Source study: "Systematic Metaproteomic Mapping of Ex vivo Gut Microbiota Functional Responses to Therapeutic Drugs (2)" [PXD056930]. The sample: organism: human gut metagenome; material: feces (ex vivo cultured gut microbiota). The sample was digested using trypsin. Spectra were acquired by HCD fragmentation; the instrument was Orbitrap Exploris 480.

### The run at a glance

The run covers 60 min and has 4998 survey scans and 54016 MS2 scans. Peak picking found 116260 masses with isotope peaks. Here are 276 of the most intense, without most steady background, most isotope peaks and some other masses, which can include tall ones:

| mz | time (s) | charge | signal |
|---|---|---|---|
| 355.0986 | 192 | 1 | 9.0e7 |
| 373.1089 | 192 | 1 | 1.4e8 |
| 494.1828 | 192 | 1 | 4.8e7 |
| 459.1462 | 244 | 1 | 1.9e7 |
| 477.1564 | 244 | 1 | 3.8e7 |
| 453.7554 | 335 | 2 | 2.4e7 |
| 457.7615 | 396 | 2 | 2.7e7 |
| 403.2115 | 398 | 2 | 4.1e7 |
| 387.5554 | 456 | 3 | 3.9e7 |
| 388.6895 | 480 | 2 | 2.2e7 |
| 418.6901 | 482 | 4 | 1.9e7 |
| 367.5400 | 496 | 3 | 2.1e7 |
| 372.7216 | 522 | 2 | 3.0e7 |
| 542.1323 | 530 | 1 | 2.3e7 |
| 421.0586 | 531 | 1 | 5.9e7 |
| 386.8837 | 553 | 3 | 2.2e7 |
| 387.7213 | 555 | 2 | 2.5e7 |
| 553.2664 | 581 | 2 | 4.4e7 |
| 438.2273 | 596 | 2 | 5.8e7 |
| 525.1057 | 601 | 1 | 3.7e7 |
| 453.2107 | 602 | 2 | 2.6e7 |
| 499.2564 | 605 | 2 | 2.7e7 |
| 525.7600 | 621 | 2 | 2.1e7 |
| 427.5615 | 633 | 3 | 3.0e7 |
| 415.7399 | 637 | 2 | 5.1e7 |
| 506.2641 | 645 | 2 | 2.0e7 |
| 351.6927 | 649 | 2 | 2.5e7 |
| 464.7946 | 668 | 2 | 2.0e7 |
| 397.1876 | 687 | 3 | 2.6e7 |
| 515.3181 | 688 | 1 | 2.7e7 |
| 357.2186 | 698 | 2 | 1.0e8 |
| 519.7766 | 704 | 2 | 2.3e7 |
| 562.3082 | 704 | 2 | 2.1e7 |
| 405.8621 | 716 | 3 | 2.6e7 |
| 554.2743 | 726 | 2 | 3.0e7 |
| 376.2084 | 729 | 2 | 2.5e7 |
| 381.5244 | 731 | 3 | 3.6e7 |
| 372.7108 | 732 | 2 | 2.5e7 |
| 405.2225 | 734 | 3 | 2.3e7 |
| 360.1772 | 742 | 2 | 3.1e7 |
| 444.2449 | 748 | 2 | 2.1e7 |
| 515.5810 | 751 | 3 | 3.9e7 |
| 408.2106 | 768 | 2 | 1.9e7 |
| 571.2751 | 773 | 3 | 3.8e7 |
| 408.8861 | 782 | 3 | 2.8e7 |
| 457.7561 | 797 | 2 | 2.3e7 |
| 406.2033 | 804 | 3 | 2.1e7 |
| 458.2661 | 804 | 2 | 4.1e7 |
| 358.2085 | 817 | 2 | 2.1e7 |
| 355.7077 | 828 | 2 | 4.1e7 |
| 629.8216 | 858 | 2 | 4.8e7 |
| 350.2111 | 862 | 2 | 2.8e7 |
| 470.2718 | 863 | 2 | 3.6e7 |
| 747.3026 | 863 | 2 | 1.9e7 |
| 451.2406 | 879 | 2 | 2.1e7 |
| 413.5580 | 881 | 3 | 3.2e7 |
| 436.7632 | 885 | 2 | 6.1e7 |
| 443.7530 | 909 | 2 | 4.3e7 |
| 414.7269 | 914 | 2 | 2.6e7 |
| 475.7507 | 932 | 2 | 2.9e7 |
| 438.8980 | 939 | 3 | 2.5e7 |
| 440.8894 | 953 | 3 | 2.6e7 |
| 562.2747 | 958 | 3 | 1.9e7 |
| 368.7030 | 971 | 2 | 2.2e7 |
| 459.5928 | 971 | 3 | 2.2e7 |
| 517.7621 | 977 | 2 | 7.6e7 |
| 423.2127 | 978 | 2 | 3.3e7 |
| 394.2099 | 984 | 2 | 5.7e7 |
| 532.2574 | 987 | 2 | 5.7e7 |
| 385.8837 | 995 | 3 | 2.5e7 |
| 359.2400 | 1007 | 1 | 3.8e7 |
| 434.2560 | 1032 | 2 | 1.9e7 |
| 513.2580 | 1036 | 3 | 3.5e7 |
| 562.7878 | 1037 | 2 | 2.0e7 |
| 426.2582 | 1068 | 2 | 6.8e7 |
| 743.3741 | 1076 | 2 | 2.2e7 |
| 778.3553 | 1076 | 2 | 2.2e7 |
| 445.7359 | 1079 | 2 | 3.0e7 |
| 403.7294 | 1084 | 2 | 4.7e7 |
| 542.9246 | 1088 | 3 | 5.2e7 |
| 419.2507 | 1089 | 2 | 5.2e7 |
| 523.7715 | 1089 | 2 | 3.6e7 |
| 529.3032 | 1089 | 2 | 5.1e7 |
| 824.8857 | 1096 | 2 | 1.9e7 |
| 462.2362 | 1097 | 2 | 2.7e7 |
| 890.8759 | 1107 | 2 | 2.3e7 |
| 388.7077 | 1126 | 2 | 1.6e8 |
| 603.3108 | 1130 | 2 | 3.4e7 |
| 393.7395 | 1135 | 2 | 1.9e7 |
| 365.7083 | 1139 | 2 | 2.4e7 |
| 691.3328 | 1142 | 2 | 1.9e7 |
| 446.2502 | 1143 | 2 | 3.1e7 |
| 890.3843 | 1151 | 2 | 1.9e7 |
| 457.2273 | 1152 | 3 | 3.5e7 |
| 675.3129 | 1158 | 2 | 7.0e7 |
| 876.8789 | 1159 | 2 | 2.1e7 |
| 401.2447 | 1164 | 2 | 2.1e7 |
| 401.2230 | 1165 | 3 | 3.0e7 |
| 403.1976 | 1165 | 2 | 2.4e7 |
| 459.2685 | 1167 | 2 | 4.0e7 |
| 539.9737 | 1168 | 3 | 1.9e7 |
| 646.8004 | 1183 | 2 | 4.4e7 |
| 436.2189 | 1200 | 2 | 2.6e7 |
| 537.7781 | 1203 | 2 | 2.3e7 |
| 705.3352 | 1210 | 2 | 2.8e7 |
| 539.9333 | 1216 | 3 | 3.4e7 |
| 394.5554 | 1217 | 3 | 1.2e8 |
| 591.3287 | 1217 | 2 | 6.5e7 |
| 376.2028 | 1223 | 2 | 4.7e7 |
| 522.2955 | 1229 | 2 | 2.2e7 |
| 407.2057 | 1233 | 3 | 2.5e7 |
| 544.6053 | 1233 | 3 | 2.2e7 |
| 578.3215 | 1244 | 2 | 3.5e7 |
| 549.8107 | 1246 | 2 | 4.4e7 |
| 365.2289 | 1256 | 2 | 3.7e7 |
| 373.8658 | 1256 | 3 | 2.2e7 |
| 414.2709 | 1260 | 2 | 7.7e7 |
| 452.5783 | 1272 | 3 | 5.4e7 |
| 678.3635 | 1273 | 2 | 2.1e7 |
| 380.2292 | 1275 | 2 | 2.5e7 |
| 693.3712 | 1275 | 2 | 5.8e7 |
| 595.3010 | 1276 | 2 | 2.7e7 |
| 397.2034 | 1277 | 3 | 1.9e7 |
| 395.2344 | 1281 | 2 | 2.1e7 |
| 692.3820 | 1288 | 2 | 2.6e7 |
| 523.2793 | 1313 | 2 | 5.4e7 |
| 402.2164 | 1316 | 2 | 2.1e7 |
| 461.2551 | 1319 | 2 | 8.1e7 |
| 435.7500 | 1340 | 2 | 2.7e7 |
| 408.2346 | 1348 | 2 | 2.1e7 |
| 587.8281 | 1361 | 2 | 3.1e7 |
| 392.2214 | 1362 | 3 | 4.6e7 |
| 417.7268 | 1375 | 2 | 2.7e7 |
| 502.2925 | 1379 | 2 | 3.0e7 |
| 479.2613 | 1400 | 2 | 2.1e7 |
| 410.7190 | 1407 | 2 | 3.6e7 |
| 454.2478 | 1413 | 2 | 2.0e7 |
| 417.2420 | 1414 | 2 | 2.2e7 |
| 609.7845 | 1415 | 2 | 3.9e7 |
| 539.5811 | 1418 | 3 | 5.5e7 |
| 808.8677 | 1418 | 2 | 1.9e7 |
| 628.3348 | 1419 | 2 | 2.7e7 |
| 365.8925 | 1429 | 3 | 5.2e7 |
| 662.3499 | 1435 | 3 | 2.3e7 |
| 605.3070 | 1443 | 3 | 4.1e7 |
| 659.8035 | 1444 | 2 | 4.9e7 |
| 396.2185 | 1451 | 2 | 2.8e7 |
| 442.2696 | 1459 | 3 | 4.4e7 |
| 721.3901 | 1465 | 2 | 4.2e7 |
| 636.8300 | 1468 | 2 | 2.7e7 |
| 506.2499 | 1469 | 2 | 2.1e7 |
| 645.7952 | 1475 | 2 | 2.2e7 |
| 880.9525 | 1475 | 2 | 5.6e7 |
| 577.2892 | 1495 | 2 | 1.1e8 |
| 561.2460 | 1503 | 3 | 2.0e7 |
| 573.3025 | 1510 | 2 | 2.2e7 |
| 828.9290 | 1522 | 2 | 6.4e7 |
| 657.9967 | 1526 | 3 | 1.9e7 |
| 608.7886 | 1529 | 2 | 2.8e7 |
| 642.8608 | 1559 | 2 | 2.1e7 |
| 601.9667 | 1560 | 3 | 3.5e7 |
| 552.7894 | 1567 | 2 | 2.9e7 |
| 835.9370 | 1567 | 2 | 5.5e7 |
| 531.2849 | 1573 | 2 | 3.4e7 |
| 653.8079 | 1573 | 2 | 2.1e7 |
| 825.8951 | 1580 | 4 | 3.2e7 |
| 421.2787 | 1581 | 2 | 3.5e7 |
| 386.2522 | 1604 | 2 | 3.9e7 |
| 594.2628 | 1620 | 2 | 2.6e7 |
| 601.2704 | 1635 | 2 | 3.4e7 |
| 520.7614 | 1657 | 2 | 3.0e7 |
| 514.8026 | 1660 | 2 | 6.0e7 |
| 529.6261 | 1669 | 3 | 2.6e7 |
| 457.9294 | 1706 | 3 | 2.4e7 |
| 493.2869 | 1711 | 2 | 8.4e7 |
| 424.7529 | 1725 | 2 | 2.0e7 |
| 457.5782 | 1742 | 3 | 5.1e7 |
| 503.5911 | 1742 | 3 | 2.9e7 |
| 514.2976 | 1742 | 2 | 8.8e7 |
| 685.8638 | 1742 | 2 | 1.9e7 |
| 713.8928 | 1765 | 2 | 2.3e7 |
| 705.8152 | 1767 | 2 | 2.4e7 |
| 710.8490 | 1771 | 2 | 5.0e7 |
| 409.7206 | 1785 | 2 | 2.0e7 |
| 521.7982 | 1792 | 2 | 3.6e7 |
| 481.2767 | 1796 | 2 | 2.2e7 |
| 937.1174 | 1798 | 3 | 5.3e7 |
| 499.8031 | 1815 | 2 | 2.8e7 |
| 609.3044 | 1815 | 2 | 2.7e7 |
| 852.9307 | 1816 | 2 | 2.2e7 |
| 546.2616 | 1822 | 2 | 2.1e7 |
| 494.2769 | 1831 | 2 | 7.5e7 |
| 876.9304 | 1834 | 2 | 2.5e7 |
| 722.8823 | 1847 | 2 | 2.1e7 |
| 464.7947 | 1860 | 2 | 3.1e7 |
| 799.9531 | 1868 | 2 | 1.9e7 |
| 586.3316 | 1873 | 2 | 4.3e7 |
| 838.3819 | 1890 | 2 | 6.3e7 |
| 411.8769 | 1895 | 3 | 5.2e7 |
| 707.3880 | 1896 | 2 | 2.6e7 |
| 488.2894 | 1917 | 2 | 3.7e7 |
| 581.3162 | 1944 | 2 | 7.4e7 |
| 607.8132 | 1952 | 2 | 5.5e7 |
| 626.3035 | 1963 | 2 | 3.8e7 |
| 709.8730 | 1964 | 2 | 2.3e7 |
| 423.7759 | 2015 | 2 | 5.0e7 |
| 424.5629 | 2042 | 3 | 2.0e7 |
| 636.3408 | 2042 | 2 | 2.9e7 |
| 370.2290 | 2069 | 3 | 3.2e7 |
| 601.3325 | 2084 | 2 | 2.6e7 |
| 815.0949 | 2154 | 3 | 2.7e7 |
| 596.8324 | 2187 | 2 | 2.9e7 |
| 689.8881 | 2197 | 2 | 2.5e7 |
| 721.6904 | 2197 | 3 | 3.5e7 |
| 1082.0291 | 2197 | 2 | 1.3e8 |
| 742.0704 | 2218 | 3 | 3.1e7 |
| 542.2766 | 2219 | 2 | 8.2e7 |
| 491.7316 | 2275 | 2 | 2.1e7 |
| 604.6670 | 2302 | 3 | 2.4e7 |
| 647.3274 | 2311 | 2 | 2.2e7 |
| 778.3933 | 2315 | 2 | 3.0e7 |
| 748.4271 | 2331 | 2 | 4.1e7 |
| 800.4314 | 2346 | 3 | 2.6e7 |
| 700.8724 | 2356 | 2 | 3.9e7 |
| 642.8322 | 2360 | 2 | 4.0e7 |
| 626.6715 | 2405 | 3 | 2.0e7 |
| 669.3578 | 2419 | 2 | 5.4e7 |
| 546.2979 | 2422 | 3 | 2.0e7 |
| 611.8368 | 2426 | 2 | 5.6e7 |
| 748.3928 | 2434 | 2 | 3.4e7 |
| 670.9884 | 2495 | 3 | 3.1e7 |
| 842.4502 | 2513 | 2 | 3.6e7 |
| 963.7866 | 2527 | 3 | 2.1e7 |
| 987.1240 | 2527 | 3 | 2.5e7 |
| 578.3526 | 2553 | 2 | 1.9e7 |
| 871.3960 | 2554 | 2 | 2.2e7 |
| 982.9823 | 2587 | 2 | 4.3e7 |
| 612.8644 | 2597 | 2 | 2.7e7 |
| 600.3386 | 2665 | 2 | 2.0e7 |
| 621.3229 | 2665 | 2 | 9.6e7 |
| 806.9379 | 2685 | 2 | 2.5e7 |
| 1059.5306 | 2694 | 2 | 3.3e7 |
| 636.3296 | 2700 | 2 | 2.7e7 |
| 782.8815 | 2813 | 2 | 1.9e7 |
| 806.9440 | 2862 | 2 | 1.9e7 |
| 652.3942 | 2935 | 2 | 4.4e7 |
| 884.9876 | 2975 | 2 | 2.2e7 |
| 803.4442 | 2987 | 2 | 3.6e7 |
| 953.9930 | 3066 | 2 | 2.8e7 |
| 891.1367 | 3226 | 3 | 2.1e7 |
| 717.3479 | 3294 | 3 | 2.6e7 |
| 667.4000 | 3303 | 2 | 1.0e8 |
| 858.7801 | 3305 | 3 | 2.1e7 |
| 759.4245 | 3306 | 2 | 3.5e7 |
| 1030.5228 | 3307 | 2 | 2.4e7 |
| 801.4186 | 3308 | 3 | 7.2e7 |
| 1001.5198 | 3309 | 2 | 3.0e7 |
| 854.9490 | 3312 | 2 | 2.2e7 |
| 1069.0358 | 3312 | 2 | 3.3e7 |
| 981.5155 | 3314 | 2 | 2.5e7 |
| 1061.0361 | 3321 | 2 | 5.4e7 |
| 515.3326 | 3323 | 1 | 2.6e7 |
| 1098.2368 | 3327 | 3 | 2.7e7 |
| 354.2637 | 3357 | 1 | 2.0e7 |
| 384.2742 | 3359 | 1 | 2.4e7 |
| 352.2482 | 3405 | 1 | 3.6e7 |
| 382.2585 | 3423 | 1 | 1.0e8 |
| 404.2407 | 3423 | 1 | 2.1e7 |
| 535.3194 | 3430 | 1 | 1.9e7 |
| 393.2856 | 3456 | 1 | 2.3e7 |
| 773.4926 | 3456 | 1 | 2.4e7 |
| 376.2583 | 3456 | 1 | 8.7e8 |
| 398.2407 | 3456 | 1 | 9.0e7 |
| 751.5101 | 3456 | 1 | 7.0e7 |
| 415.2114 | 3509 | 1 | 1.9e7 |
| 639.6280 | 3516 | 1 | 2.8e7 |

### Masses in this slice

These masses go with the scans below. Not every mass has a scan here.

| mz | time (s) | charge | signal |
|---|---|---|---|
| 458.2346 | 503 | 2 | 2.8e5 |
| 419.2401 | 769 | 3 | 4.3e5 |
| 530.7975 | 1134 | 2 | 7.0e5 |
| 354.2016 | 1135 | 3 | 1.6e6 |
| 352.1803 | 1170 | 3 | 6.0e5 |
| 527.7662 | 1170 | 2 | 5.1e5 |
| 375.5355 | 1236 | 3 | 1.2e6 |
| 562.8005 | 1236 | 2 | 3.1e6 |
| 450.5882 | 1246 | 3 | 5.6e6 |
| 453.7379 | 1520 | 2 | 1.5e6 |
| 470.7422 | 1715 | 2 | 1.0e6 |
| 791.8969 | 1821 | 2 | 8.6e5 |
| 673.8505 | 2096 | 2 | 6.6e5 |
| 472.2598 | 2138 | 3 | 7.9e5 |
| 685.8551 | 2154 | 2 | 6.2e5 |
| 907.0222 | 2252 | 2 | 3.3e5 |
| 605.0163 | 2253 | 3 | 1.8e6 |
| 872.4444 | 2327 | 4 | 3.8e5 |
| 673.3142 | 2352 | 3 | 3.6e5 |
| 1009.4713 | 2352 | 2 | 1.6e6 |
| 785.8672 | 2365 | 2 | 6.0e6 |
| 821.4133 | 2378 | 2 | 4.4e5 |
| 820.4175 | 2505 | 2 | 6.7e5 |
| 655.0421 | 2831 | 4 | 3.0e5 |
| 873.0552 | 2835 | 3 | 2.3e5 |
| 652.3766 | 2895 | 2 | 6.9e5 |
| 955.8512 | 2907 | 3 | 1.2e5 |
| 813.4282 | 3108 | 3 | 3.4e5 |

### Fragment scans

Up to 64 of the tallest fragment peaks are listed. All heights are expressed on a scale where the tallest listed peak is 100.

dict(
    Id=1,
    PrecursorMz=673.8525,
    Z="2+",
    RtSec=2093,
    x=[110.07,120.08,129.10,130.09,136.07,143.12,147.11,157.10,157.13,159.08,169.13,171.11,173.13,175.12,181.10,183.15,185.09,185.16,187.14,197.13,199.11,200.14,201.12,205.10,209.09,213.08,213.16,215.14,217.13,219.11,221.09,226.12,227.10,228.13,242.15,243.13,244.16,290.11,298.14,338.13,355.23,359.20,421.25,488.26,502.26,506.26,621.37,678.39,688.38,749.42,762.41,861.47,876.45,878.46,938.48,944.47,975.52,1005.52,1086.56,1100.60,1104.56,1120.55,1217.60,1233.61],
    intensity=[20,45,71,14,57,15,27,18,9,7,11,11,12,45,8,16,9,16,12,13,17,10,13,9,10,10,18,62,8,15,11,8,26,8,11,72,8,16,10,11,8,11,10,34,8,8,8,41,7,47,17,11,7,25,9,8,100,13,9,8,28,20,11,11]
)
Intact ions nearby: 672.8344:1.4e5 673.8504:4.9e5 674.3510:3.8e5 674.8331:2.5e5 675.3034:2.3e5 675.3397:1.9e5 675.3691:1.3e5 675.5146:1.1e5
Peaks accounted for:
mz,ion
175.12,y(1)
421.25,y(3)
621.37,y(5)
678.39,y(6)
749.42,y(7)
878.46,y(8)
975.52,y(9)
488.26,y(9)++
1104.56,y(10)
1233.61,y(11)
243.13,b(2)
215.14,a(2)
173.13,int SL-CO
199.11,int EP-CO
201.12,int SL
209.09,int EP-H2O
227.10,int EP
298.14,int PEA
120.08,imm. F
Best match: IEEPEAGSLFVR (almost certain, 99%)

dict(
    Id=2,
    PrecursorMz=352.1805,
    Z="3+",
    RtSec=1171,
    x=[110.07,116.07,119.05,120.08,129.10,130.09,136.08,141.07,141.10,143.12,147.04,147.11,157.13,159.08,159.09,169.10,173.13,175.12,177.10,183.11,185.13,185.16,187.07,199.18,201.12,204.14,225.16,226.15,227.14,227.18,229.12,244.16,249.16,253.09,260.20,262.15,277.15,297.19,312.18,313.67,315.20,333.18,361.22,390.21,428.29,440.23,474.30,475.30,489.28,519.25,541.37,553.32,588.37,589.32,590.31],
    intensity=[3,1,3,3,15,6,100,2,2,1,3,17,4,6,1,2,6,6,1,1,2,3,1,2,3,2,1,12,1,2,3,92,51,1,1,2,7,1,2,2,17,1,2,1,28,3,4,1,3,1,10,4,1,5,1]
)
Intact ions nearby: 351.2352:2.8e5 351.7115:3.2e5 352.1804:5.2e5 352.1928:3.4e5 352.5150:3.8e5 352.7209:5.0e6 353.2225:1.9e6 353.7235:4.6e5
Peaks accounted for:
mz,ion
175.12,y(1)
312.18,y(2)
440.23,y(3)
553.32,y(4)
187.07,b(2)
159.08,a(2)
110.07,imm. H
Best match: DADSLLQHR (highly likely, 90%)

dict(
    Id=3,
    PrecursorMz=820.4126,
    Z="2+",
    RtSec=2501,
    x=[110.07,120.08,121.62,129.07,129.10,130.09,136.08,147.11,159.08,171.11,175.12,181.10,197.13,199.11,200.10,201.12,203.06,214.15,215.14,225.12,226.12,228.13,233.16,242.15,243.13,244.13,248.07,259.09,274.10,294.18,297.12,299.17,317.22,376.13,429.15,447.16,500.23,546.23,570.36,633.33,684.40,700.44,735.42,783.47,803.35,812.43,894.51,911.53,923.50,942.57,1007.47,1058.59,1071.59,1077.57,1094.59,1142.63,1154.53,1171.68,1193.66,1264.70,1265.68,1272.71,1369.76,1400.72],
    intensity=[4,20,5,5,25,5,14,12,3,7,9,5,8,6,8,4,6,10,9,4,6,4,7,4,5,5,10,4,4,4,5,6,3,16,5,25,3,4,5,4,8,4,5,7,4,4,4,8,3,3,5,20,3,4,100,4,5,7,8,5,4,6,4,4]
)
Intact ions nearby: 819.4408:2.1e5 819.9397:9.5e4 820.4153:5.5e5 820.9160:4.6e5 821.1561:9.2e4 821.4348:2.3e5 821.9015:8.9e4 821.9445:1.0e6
Peaks accounted for:
mz,ion
175.12,y(1)
1094.59,y(9)
1193.66,y(10)
1264.70,y(11)
248.07,b(2)
376.13,b(3)
447.16,b(4)
546.23,b(5)
1077.57,y(9)-NH3
429.15,b(4)-H2O
299.17,int QAV
136.08,imm. Y
Best match: SC[+57.0215]QAVPYVGLNYLR (highly likely, 90%)

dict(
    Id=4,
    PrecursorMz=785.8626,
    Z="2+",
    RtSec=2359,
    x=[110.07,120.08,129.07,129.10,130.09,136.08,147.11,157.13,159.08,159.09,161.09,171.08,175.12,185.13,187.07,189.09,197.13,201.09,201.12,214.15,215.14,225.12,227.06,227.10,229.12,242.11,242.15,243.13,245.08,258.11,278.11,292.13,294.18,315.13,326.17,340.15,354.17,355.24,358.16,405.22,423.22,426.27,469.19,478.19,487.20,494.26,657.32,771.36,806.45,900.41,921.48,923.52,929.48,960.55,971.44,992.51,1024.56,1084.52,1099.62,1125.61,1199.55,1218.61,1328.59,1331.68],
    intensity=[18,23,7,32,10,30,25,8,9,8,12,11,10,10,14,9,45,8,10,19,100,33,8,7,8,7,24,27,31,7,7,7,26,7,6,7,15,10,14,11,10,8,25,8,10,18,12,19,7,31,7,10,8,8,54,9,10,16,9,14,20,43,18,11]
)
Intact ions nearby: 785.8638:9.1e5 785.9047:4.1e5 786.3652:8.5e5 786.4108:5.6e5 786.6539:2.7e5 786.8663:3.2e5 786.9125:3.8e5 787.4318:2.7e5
Peaks accounted for:
mz,ion
147.11,y(1)
294.18,y(2)
423.22,y(3)
494.26,y(4)
657.32,y(5)
771.36,y(6)
900.41,y(7)
971.44,y(8)
1084.52,y(9)
1199.55,y(10)
1328.59,y(11)
243.13,b(2)
487.20,b(4)
129.10,y(1)-H2O
130.09,y(1)-NH3
225.12,b(2)-H2O
354.17,b(3)-H2O
469.19,b(4)-H2O
215.14,a(2)
157.13,int LA-CO
185.13,int LA
201.09,int AE
201.12,int DL-CO
227.06,int ED-H2O
229.12,int DL
245.08,int ED
278.11,int NY
315.13,int AEN
340.15,int LED-H2O
358.16,int LED
478.19,int AENY
120.08,imm. F
136.08,imm. Y
Best match: ELEDLAENYAEFK (almost certain, 99%)

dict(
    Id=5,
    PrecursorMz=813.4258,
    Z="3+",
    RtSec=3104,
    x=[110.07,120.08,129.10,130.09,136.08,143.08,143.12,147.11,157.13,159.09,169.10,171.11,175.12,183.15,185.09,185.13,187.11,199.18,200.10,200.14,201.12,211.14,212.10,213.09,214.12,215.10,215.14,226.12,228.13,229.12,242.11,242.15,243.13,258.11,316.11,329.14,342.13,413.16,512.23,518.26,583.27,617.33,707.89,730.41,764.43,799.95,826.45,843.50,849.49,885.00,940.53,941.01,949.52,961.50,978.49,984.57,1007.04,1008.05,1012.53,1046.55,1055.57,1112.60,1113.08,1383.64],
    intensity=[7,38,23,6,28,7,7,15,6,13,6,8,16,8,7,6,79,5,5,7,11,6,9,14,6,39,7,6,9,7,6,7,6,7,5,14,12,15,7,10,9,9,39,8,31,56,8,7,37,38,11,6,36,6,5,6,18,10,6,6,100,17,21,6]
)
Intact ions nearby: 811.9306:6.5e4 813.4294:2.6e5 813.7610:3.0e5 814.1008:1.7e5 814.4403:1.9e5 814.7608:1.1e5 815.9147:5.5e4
Peaks accounted for:
mz,ion
175.12,y(1)
707.89,y(14)++
764.43,y(15)++
799.95,y(16)++
849.49,y(17)++
885.00,y(18)++
949.52,y(19)++
1007.04,y(20)++
1055.57,y(21)++
215.10,b(2)
329.14,b(3)
941.01,y(19)-NH3++
1046.55,y(21)-H2O++
187.11,a(2)
143.08,int AA
143.12,int AV-CO
157.13,int AI-CO
171.11,int AV
185.09,int PD-CO
185.13,int AI
200.10,int GAA
212.10,int NP
213.09,int PD
214.12,int VN
215.14,int LT
242.15,int IQ
316.11,int DEA
342.13,int PDE
512.23,int PDEAV
583.27,int PDEAVA
Best match: DVNPDEAVAIGAAIQGSVLTGERR (highly likely, 90%)

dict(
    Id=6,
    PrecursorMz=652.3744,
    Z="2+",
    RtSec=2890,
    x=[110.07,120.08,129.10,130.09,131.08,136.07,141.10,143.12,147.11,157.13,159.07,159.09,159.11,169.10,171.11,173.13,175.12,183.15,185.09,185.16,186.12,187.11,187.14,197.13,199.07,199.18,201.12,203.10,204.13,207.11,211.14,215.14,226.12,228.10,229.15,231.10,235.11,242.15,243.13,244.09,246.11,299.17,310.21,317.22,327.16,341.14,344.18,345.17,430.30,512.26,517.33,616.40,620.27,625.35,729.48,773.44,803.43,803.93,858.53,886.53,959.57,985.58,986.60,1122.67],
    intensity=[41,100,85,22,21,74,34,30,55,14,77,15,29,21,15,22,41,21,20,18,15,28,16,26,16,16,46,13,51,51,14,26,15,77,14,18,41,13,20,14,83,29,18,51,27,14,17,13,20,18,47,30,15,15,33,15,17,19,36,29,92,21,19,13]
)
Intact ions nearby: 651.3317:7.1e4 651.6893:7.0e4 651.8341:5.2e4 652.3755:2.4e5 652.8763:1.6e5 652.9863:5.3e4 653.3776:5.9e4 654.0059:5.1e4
Peaks accounted for:
mz,ion
147.11,y(1)
204.13,y(2)
317.22,y(3)
430.30,y(4)
517.33,y(5)
616.40,y(6)
729.48,y(7)
858.53,y(8)
959.57,y(9)
159.07,b(2)
246.11,b(3)
345.17,b(4)
129.10,y(1)-H2O
130.09,y(1)-NH3
186.12,y(2)-H2O
187.11,y(2)-NH3
228.10,b(3)-H2O
327.16,b(4)-H2O
131.08,a(2)
344.18,int TEL
Best match: TGSVTELVSILGK (almost certain, 99%)

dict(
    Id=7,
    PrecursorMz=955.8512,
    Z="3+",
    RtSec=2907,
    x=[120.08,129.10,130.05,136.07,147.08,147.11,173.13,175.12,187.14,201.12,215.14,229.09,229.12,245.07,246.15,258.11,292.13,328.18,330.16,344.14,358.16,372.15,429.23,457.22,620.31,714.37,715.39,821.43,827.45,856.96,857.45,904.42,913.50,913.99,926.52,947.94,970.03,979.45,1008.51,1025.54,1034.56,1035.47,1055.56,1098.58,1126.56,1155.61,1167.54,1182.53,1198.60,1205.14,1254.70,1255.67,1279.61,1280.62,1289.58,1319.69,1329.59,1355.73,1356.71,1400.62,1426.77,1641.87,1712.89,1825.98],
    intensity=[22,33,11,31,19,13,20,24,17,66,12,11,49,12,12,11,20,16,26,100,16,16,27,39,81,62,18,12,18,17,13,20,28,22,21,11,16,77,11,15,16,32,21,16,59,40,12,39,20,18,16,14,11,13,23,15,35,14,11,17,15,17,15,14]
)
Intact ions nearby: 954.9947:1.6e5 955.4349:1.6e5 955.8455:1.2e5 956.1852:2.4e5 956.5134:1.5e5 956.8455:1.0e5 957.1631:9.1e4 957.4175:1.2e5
Peaks accounted for:
mz,ion
175.12,y(1)
246.15,y(2)
714.37,y(6)
827.45,y(7)
926.52,y(8)
1055.56,y(9)
1254.70,y(11)
1355.73,y(12)
1426.77,y(13)
1641.87,y(15)
821.43,y(15)++
1712.89,y(16)
856.96,y(16)++
1825.98,y(17)
913.50,y(17)++
970.03,y(18)++
1098.58,y(20)++
1155.61,y(21)++
1205.14,y(22)++
229.12,b(2)
344.14,b(3)
457.22,b(4)
1025.54,y(19)-NH3++
201.12,a(2)
429.23,a(4)
245.07,int ED
258.11,int EQ
328.18,int DLV
358.16,int EDL
372.15,int NEQ
Best match: VEDLVNEQILANTATKAEVLPLEEAR (highly likely, 90%)

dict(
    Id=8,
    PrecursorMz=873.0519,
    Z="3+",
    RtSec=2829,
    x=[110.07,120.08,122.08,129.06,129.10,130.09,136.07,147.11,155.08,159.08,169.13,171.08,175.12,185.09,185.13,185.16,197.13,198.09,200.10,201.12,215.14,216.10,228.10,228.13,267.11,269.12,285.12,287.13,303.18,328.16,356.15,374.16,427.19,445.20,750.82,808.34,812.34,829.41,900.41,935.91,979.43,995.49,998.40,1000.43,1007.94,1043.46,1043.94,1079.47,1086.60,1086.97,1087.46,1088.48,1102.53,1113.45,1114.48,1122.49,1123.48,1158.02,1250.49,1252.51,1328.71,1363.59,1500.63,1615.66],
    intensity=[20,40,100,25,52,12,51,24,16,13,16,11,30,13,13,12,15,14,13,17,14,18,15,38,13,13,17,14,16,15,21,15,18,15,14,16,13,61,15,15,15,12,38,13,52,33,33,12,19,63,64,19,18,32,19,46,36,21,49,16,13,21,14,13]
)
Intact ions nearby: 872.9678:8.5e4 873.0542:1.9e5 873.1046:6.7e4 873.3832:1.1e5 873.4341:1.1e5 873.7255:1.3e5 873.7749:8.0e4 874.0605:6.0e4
Peaks accounted for:
mz,ion
175.12,y(1)
812.34,y(7)
998.40,y(8)
1113.45,y(9)
1250.49,y(10)
1363.59,y(11)
1500.63,y(12)
750.82,y(12)++
1615.66,y(13)
808.34,y(13)++
900.41,y(15)++
935.91,y(16)++
979.43,y(17)++
1007.94,y(18)++
1043.46,y(19)++
1086.97,y(20)++
1122.49,y(21)++
1158.02,y(22)++
129.06,b(2)
216.10,b(3)
374.16,b(5)
445.20,b(6)
198.09,b(3)-H2O
285.12,b(4)-H2O
356.15,b(5)-H2O
427.19,b(6)-H2O
159.08,int AS
185.13,int AI
287.13,int ASAG
110.07,imm. H
120.08,imm. F
Best match: GASSAASAGSAAIDHIHDWFC[+57.0215]GSEGR (almost certain, 99%)

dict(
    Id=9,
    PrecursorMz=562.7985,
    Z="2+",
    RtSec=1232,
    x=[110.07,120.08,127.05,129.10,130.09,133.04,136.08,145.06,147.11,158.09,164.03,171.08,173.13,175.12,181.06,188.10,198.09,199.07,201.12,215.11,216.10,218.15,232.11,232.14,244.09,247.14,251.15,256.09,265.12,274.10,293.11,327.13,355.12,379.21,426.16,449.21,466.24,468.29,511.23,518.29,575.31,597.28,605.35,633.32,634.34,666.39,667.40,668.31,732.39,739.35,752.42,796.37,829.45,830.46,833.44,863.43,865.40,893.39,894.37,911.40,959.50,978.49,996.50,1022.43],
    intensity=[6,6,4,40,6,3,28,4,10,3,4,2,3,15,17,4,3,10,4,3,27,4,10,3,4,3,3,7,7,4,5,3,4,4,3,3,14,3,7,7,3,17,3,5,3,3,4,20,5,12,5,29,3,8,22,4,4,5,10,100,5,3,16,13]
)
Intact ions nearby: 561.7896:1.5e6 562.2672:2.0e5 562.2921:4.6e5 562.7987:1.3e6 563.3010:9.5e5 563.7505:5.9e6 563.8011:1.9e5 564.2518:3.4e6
Peaks accounted for:
mz,ion
147.11,y(1)
218.15,y(2)
468.29,y(4)
605.35,y(5)
752.42,y(6)
145.06,b(2)
274.10,b(3)
129.10,y(1)-H2O
130.09,y(1)-NH3
201.12,y(2)-NH3
127.05,b(2)-H2O
256.09,b(3)-H2O
110.07,imm. H
120.08,imm. F
Best match: GSEVFHHLAK (highly likely, 90%)
Looks chimeric with: KYTVDLTER/2 at m/z 562.80, with y(1) 175.12, y(4) 518.29, y(5) 633.32, y(6) 732.39, y(7) 833.44, y(8) 996.50

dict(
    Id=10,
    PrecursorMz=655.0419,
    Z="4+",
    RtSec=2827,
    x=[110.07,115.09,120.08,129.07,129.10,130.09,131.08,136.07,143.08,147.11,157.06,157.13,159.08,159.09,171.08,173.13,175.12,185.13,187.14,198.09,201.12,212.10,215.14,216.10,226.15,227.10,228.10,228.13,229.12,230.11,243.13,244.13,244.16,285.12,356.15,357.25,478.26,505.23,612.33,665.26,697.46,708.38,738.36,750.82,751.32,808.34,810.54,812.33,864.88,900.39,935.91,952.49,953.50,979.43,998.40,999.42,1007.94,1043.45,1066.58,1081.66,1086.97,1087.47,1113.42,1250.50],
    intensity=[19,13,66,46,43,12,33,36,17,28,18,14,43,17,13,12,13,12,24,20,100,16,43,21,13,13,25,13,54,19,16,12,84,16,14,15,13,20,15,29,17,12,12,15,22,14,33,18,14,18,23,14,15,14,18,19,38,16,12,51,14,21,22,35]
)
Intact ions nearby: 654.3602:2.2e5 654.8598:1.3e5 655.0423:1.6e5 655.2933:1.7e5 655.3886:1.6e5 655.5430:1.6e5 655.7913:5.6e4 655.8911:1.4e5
Same neutral mass as scan 8, at another charge and at about the same time. Recurring here: that scan's y(12)++, y(13)++, y(15)++, y(16)++, y(17)++, y(18)++, y(19)++ and y(20)++.
Peaks accounted for:
mz,ion
175.12,y(1)
505.23,y(5)
665.26,y(6)
812.33,y(7)
998.40,y(8)
1113.42,y(9)
1250.50,y(10)
750.82,y(12)++
808.34,y(13)++
864.88,y(14)++
900.39,y(15)++
935.91,y(16)++
979.43,y(17)++
1007.94,y(18)++
1043.45,y(19)++
1086.97,y(20)++
129.07,b(2)
216.10,b(3)
999.42,y(18)-NH3++
198.09,b(3)-H2O
285.12,b(4)-H2O
356.15,b(5)-H2O
212.10,int SAA-H2O
230.11,int SAA
110.07,imm. H
120.08,imm. F
159.09,imm. W
751.32,y(12)++ isotope
1087.47,y(20)++ isotope
Best match: GASSAASAGSAAIDHIHDWFC[+57.0215]GSEGR (almost certain, 99%)

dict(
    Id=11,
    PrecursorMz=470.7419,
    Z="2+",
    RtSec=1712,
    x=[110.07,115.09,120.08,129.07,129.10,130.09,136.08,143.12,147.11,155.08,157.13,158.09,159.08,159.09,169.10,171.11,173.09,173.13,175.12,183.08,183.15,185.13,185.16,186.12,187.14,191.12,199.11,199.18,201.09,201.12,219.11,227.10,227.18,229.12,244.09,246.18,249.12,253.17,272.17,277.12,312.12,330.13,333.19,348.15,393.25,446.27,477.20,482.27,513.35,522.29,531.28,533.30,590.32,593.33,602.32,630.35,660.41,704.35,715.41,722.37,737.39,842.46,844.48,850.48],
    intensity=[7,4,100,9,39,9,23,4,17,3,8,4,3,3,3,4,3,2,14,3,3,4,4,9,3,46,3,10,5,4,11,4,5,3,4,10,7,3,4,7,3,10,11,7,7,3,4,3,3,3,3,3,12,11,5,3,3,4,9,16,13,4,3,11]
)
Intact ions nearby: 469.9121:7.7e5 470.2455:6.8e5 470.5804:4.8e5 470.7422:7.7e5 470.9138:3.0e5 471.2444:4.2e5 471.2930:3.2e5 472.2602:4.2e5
Peaks accounted for:
mz,ion
147.11,y(1)
246.18,y(2)
393.25,y(3)
522.29,y(4)
593.33,y(5)
722.37,y(6)
219.11,b(2)
348.15,b(3)
129.10,y(1)-H2O
130.09,y(1)-NH3
191.12,a(2)
173.09,int EA-CO
183.08,int EA-H2O
201.09,int EA
249.12,int FE-CO
277.12,int FE
312.12,int EAE-H2O
330.13,int EAE
477.20,int FEAE
120.08,imm. F
Best match: AFEAEFVK (almost certain, 99%)

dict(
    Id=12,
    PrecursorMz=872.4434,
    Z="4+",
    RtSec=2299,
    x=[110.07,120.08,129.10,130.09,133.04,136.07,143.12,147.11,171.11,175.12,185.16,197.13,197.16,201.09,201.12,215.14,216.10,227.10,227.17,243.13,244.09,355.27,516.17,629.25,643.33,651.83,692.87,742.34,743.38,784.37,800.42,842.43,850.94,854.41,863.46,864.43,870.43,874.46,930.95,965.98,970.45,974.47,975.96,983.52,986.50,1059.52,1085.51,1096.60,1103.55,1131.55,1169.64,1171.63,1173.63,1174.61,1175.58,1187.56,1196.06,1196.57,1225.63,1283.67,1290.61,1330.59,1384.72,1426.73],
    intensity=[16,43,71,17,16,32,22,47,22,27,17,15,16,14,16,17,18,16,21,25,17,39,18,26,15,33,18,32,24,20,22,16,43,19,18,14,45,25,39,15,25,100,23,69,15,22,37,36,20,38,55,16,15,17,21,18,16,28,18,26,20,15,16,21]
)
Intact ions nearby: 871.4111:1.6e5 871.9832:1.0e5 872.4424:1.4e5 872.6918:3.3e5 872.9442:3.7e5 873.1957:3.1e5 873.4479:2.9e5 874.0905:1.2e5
Peaks accounted for:
mz,ion
147.11,y(1)
1169.64,y(10)
1283.67,y(11)
1384.72,y(12)
692.87,y(12)++
743.38,y(13)++
800.42,y(14)++
850.94,y(15)++
930.95,y(16)++
974.47,y(17)++
1059.52,y(19)++
1131.55,y(21)++
1196.06,y(22)++
355.27,b(3)
870.43,b(7)
983.52,b(8)
1096.60,b(9)
1225.63,b(10)
1426.73,b(13)
129.10,y(1)-H2O
130.09,y(1)-NH3
842.43,y(15)-NH3++
1187.56,y(22)-NH3++
143.12,int GL-CO
171.11,int GL
201.09,int EA
201.12,int LS
215.14,int EI-CO
216.10,int TN
227.10,int PE
227.17,int LL
243.13,int EI
516.17,int PEC[+57.0215]E
742.34,int PEC[+57.0215]EII
133.04,imm. C(cam)
1196.57,y(22)++ isotope
Best match: KLLPEC[+57.0215]EIIEGSGLSC[+57.0215]TNTTNPEIVREEAVK (almost certain, 99%)

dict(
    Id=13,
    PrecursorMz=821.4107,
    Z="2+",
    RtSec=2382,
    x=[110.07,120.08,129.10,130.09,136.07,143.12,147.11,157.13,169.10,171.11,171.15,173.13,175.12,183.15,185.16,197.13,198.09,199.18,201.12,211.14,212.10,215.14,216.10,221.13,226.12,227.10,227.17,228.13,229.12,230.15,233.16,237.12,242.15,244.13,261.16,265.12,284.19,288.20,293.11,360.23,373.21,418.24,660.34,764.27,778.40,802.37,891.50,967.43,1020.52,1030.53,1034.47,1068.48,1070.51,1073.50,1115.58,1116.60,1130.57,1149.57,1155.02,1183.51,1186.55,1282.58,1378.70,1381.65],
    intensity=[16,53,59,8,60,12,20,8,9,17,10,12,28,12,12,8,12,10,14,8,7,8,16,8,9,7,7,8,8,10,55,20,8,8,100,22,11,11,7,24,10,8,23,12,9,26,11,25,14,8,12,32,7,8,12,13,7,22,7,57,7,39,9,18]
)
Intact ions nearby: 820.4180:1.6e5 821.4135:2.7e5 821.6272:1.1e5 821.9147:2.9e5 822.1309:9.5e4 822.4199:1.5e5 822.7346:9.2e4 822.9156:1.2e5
Peaks accounted for:
mz,ion
175.12,y(1)
418.24,y(4)
660.34,y(7)
967.43,y(9)
1068.48,y(10)
1183.51,y(11)
1282.58,y(12)
1381.65,y(13)
261.16,b(2)
360.23,b(3)
233.16,a(2)
226.12,int AAT-H2O
244.13,int AAT
120.08,imm. F
Best match: LFVVDTFC[+57.0215]GANAATR (almost certain, 99%)

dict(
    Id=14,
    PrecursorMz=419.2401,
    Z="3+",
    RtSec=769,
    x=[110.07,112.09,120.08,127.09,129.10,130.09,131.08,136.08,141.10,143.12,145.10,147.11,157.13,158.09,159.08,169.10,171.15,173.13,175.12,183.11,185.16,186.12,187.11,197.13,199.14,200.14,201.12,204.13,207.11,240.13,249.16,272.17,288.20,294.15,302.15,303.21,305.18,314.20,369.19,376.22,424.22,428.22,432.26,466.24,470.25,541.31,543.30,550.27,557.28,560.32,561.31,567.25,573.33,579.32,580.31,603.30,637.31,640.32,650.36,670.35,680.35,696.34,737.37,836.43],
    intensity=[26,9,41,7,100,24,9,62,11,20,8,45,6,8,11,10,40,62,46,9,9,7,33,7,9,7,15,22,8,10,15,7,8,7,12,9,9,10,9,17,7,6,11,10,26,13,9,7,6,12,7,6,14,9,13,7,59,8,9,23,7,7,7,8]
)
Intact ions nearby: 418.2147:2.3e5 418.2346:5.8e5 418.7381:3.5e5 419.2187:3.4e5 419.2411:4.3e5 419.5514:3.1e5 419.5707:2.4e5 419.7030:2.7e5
Peaks accounted for:
mz,ion
147.11,y(1)
204.13,y(2)
305.18,y(3)
376.22,y(4)
541.31,b(5)
670.35,b(6)
129.10,y(1)-H2O
130.09,y(1)-NH3
186.12,y(2)-H2O
187.11,y(2)-NH3
185.16,a(2)
112.09,imm. R-NH3
Best match: IVRGDEPIATGK (highly likely, 95%)

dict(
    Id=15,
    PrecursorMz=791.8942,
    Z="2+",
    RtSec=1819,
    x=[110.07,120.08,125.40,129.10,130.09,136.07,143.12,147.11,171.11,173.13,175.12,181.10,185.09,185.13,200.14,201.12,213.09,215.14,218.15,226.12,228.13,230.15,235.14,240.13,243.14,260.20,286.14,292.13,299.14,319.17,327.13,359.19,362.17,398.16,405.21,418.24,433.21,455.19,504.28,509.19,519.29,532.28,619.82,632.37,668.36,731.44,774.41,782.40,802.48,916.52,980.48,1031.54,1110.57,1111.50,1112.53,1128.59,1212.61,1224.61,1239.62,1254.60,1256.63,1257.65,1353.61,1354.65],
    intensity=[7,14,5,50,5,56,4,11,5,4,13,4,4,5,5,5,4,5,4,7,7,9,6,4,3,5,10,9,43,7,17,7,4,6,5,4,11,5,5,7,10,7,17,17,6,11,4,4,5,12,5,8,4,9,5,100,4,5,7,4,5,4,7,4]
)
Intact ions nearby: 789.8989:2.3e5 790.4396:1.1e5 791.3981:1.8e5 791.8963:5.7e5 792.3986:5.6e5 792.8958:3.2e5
Peaks accounted for:
mz,ion
175.12,y(1)
319.17,y(3)
418.24,y(4)
519.29,y(5)
632.37,y(6)
731.44,y(7)
802.48,y(8)
916.52,y(9)
1031.54,y(10)
1128.59,y(11)
327.13,b(2)
455.19,b(3)
1239.62,y(12)-NH3
619.82,y(12)-H2O++
299.14,a(2)
143.12,int AV-CO
171.11,int AV
173.13,int TV-CO
185.09,int PD-CO
201.12,int TV
213.09,int PD
215.14,int LT
226.12,int QP
292.13,int YQ
398.16,int PDNA
136.07,imm. Y
Best match: YYQPDNAVLTVSGR (almost certain, 99%)

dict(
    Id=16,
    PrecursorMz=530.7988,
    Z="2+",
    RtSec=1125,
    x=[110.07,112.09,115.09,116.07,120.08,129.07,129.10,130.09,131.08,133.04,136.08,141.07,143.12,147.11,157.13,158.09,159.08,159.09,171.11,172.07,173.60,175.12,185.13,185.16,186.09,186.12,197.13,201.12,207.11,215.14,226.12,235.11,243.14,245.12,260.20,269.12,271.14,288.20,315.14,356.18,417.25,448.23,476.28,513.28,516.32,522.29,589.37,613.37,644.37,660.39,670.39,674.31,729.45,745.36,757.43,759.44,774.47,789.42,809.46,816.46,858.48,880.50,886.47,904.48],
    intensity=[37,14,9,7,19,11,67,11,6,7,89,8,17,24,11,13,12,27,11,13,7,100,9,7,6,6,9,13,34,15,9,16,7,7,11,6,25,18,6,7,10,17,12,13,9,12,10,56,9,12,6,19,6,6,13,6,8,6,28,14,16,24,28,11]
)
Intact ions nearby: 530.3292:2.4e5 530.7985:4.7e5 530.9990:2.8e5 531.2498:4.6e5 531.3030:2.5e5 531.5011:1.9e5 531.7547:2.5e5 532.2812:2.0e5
Peaks accounted for:
mz,ion
175.12,y(1)
417.25,y(3)
516.32,y(4)
613.37,y(5)
235.11,b(2)
448.23,b(4)
757.43,b(7)
886.47,b(8)
158.09,y(1)-NH3
809.46,y(7)-NH3
880.50,y(8)-NH3
207.11,a(2)
858.48,a(8)
522.29,prec-NH3++
129.07,int AG
197.13,int PV
112.09,imm. R-NH3
136.08,imm. Y
Best match: YAGRPVIER (almost certain, 99%)

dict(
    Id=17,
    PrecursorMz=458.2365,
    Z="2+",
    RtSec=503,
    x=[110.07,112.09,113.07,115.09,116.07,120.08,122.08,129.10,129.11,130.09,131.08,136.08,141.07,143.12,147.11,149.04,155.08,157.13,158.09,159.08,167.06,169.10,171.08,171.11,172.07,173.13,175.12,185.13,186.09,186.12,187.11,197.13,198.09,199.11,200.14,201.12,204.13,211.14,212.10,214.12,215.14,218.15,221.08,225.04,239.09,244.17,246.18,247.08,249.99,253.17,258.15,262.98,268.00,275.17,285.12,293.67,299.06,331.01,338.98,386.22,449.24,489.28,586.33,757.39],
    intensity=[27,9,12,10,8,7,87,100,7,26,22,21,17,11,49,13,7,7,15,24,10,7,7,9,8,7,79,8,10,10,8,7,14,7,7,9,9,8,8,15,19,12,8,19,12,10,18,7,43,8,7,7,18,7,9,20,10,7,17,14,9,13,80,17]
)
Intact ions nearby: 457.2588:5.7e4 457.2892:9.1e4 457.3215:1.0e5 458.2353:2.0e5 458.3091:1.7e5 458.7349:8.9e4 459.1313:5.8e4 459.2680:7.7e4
Peaks accounted for:
mz,ion
175.12,y(1)
489.28,y(4)
586.33,y(5)
293.67,y(5)++
757.39,y(7)
159.08,b(2)
158.09,y(1)-NH3
141.07,b(2)-H2O
198.09,b(3)-H2O
131.08,a(2)
112.09,imm. R-NH3
129.11,imm. R
Best match: ASGNPSNLR (almost certain, 99%)

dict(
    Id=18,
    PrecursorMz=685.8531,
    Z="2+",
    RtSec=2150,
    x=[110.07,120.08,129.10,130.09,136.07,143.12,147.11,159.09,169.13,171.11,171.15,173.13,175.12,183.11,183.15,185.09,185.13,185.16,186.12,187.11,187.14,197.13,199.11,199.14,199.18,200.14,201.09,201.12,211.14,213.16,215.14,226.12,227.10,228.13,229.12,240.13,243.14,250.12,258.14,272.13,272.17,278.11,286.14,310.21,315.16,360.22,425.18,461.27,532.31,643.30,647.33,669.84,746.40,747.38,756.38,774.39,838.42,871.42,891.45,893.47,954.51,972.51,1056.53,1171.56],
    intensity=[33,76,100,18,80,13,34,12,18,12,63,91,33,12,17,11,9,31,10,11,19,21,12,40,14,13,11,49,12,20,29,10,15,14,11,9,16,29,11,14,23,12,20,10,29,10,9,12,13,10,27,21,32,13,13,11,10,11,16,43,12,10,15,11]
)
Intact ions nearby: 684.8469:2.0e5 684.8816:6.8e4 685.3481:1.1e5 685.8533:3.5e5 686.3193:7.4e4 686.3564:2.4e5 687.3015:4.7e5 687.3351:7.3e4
Peaks accounted for:
mz,ion
147.11,y(1)
360.22,y(3)
461.27,y(4)
532.31,y(5)
647.33,y(6)
746.40,y(7)
893.47,y(8)
1056.53,y(9)
201.12,b(2)
315.16,b(3)
129.10,y(1)-H2O
130.09,y(1)-NH3
183.11,b(2)-H2O
173.13,a(2)
286.14,int VDA
425.18,int NYF
120.08,imm. F
136.07,imm. Y
Best match: SLNYFVDATNVK (almost certain, 99%)

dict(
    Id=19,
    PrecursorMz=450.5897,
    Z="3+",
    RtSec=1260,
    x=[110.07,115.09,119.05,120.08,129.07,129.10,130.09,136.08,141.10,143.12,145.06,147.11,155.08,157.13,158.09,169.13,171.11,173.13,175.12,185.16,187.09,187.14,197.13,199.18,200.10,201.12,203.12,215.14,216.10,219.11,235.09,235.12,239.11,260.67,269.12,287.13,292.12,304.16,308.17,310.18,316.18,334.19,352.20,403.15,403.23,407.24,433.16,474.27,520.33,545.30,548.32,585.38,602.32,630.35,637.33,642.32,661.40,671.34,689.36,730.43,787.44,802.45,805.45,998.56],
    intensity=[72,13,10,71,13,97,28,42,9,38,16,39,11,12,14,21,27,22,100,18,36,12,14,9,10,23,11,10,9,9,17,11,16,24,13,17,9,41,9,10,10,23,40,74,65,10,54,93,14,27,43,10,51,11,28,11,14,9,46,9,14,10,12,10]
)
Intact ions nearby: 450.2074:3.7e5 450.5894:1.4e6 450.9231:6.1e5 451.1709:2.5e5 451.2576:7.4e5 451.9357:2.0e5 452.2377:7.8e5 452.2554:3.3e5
Peaks accounted for:
mz,ion
175.12,y(1)
304.16,y(2)
403.23,y(3)
474.27,y(4)
545.30,y(5)
602.32,y(6)
689.36,y(7)
802.45,y(8)
998.56,y(10)
215.14,b(2)
352.20,b(3)
548.32,b(5)
661.40,b(6)
805.45,b(8)
158.09,y(1)-NH3
287.13,y(2)-NH3
671.34,y(7)-H2O
197.13,b(2)-H2O
334.19,b(3)-H2O
787.44,b(8)-H2O
187.14,a(2)
520.33,a(5)
129.07,int GA
143.12,int AV-CO
145.06,int SG
171.11,int AV
173.13,int LS-CO
200.10,int GAA
201.12,int LS
216.10,int SGA
235.12,int HP
239.11,int TH
110.07,imm. H
Best match: ITHPVLSGAAVER (almost certain, 99%)

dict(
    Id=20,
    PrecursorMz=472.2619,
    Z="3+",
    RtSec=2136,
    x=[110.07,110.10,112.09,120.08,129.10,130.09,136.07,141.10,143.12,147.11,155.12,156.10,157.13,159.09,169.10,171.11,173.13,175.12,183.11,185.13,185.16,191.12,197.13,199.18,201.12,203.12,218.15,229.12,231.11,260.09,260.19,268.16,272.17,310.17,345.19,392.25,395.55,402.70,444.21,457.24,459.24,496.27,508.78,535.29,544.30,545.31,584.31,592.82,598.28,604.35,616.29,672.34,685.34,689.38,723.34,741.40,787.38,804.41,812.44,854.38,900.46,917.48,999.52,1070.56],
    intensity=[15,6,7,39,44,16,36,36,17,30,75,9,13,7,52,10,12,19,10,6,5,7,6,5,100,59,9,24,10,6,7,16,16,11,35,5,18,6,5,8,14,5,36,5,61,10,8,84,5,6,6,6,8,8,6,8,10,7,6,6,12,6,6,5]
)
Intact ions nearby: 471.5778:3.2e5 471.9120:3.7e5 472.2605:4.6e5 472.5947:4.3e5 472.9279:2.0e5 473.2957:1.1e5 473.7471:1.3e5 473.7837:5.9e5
Peaks accounted for:
mz,ion
175.12,y(1)
272.17,y(2)
689.38,y(5)
345.19,y(5)++
804.41,y(6)
402.70,y(6)++
917.48,y(7)
459.24,y(7)++
508.78,y(8)++
544.30,y(9)++
592.82,y(10)++
395.55,y(10)+++
231.11,b(2)
787.38,y(6)-NH3
900.46,y(7)-NH3
999.52,y(8)-NH3
1070.56,y(9)-NH3
584.31,y(10)-NH3++
203.12,a(2)
268.16,int PAV
496.27,int PAVLD
112.09,imm. R-NH3
120.08,imm. F
Best match: VMPAVLDFNRPR (highly likely, 90%)

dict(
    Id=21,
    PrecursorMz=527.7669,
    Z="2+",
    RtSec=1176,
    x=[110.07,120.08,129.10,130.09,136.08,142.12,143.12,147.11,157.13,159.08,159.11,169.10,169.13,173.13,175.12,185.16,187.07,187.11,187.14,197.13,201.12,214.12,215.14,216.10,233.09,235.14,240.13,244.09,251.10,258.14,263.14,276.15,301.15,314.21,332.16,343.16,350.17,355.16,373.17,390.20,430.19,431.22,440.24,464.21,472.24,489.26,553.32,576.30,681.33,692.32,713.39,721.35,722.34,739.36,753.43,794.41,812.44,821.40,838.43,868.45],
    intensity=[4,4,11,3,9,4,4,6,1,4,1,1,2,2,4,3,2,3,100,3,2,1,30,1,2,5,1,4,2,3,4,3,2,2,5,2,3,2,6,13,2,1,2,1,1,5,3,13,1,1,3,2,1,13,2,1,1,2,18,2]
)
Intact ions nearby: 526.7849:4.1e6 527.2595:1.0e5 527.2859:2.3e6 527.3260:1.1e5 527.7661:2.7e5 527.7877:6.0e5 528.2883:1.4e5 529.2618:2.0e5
The same neutral mass as scan 2, in a different charge state and at about the same time. The peaks in common include scan 2's b(2), y(1), y(3) and y(4).
Peaks accounted for:
mz,ion
175.12,y(1)
440.24,y(3)
553.32,y(4)
753.43,y(6)
868.45,y(7)
187.07,b(2)
159.08,a(2)
110.07,imm. H
Best match: DADSLLQHR (highly likely, 90%)
Looks chimeric with: TIVYSVNEK/2 at m/z 526.78, with y(1) 147.11, b(2) 215.14, y(2) 276.15, b(3) 314.21, y(3) 390.20, y(4) 489.26, y(5) 576.30, y(6) 739.36, y(7) 838.43

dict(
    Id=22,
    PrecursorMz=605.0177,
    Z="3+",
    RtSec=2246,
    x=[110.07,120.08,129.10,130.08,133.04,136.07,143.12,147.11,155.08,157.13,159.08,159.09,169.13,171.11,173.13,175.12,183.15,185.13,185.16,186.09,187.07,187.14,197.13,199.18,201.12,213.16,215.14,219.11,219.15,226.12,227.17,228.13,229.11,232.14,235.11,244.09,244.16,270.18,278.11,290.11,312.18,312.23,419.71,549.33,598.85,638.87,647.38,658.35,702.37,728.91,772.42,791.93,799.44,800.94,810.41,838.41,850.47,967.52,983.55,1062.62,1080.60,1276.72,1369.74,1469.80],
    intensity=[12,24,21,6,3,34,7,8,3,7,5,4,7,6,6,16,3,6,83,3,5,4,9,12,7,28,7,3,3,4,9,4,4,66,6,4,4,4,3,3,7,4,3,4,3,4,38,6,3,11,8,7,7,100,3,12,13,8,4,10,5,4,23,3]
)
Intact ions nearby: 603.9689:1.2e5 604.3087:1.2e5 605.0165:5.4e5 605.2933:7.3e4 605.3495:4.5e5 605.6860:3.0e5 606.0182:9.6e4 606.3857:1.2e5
Peaks accounted for:
mz,ion
175.12,y(1)
232.14,y(2)
658.35,y(6)
598.85,y(11)++
647.38,y(12)++
728.91,y(13)++
772.42,y(14)++
800.94,y(15)++
850.47,y(16)++
213.16,b(2)
270.18,b(3)
967.52,y(9)-NH3
1080.60,y(10)-NH3
1276.72,y(12)-NH3
638.87,y(12)-NH3++
791.93,y(15)-H2O++
185.16,a(2)
143.12,int IG-CO
169.13,int PV-CO
171.11,int IG
187.14,int TI-CO
197.13,int PV
201.12,int ID-CO
215.14,int TI
229.11,int ID
136.07,imm. Y
Best match: LVGSYPVIGIRPTIDGR (almost certain, 99%)

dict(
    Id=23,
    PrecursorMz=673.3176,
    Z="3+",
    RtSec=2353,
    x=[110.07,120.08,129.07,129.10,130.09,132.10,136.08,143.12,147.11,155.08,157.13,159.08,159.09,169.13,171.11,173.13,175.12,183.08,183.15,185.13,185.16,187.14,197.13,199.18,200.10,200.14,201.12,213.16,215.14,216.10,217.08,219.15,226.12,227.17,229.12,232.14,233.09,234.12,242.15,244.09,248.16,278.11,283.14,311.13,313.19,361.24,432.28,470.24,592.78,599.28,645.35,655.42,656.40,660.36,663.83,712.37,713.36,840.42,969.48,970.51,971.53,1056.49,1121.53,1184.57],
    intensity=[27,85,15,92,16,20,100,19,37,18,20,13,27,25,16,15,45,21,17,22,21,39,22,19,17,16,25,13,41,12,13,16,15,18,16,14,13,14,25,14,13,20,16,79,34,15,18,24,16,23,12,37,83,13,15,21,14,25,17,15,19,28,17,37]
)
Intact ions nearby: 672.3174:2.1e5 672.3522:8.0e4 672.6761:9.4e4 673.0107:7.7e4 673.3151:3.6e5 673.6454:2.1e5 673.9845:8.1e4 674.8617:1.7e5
Peaks accounted for:
mz,ion
175.12,y(1)
470.24,y(4)
599.28,y(5)
712.37,y(6)
840.42,y(7)
969.48,y(8)
1056.49,y(9)
1184.57,y(11)
592.78,y(11)++
183.08,b(2)
311.13,b(3)
155.08,a(2)
283.14,a(3)
216.10,int GAS
110.07,imm. H
120.08,imm. F
136.08,imm. Y
Best match: [-17.0265]-QAQYNFVGASEQLESAHR (almost certain, 99%)

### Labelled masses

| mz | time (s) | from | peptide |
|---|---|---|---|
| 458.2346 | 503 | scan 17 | ASGNPSNLR |
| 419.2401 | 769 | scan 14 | IVRGDEPIATGK |
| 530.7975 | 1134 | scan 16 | YAGRPVIER |
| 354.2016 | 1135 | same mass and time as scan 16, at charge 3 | YAGRPVIER |
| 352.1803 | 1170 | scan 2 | DADSLLQHR |
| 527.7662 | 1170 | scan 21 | DADSLLQHR |
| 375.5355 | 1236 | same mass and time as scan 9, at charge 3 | GSEVFHHLAK |
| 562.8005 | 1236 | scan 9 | GSEVFHHLAK |
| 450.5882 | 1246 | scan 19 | ITHPVLSGAAVER |
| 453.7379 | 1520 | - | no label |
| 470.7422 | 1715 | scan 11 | AFEAEFVK |
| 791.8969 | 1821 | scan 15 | YYQPDNAVLTVSGR |
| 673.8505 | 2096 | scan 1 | IEEPEAGSLFVR |
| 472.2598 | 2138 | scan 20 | VMPAVLDFNRPR |
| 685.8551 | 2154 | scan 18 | SLNYFVDATNVK |
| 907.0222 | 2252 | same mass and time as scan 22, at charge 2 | LVGSYPVIGIRPTIDGR |
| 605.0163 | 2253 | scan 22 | LVGSYPVIGIRPTIDGR |
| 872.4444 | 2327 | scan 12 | KLLPEC[+57.0215]EIIEGSGLSC[+57.0215]TNTTNPEIVREEAVK |
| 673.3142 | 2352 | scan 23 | [-17.0265]-QAQYNFVGASEQLESAHR |
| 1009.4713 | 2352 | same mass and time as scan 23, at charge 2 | [-17.0265]-QAQYNFVGASEQLESAHR |
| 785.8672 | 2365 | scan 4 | ELEDLAENYAEFK |
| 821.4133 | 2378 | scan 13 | LFVVDTFC[+57.0215]GANAATR |
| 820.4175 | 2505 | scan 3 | SC[+57.0215]QAVPYVGLNYLR |
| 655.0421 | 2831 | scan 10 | GASSAASAGSAAIDHIHDWFC[+57.0215]GSEGR |
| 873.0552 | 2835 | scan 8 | GASSAASAGSAAIDHIHDWFC[+57.0215]GSEGR |
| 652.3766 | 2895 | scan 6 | TGSVTELVSILGK |
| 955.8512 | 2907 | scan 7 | VEDLVNEQILANTATKAEVLPLEEAR |
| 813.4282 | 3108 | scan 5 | DVNPDEAVAIGAAIQGSVLTGERR |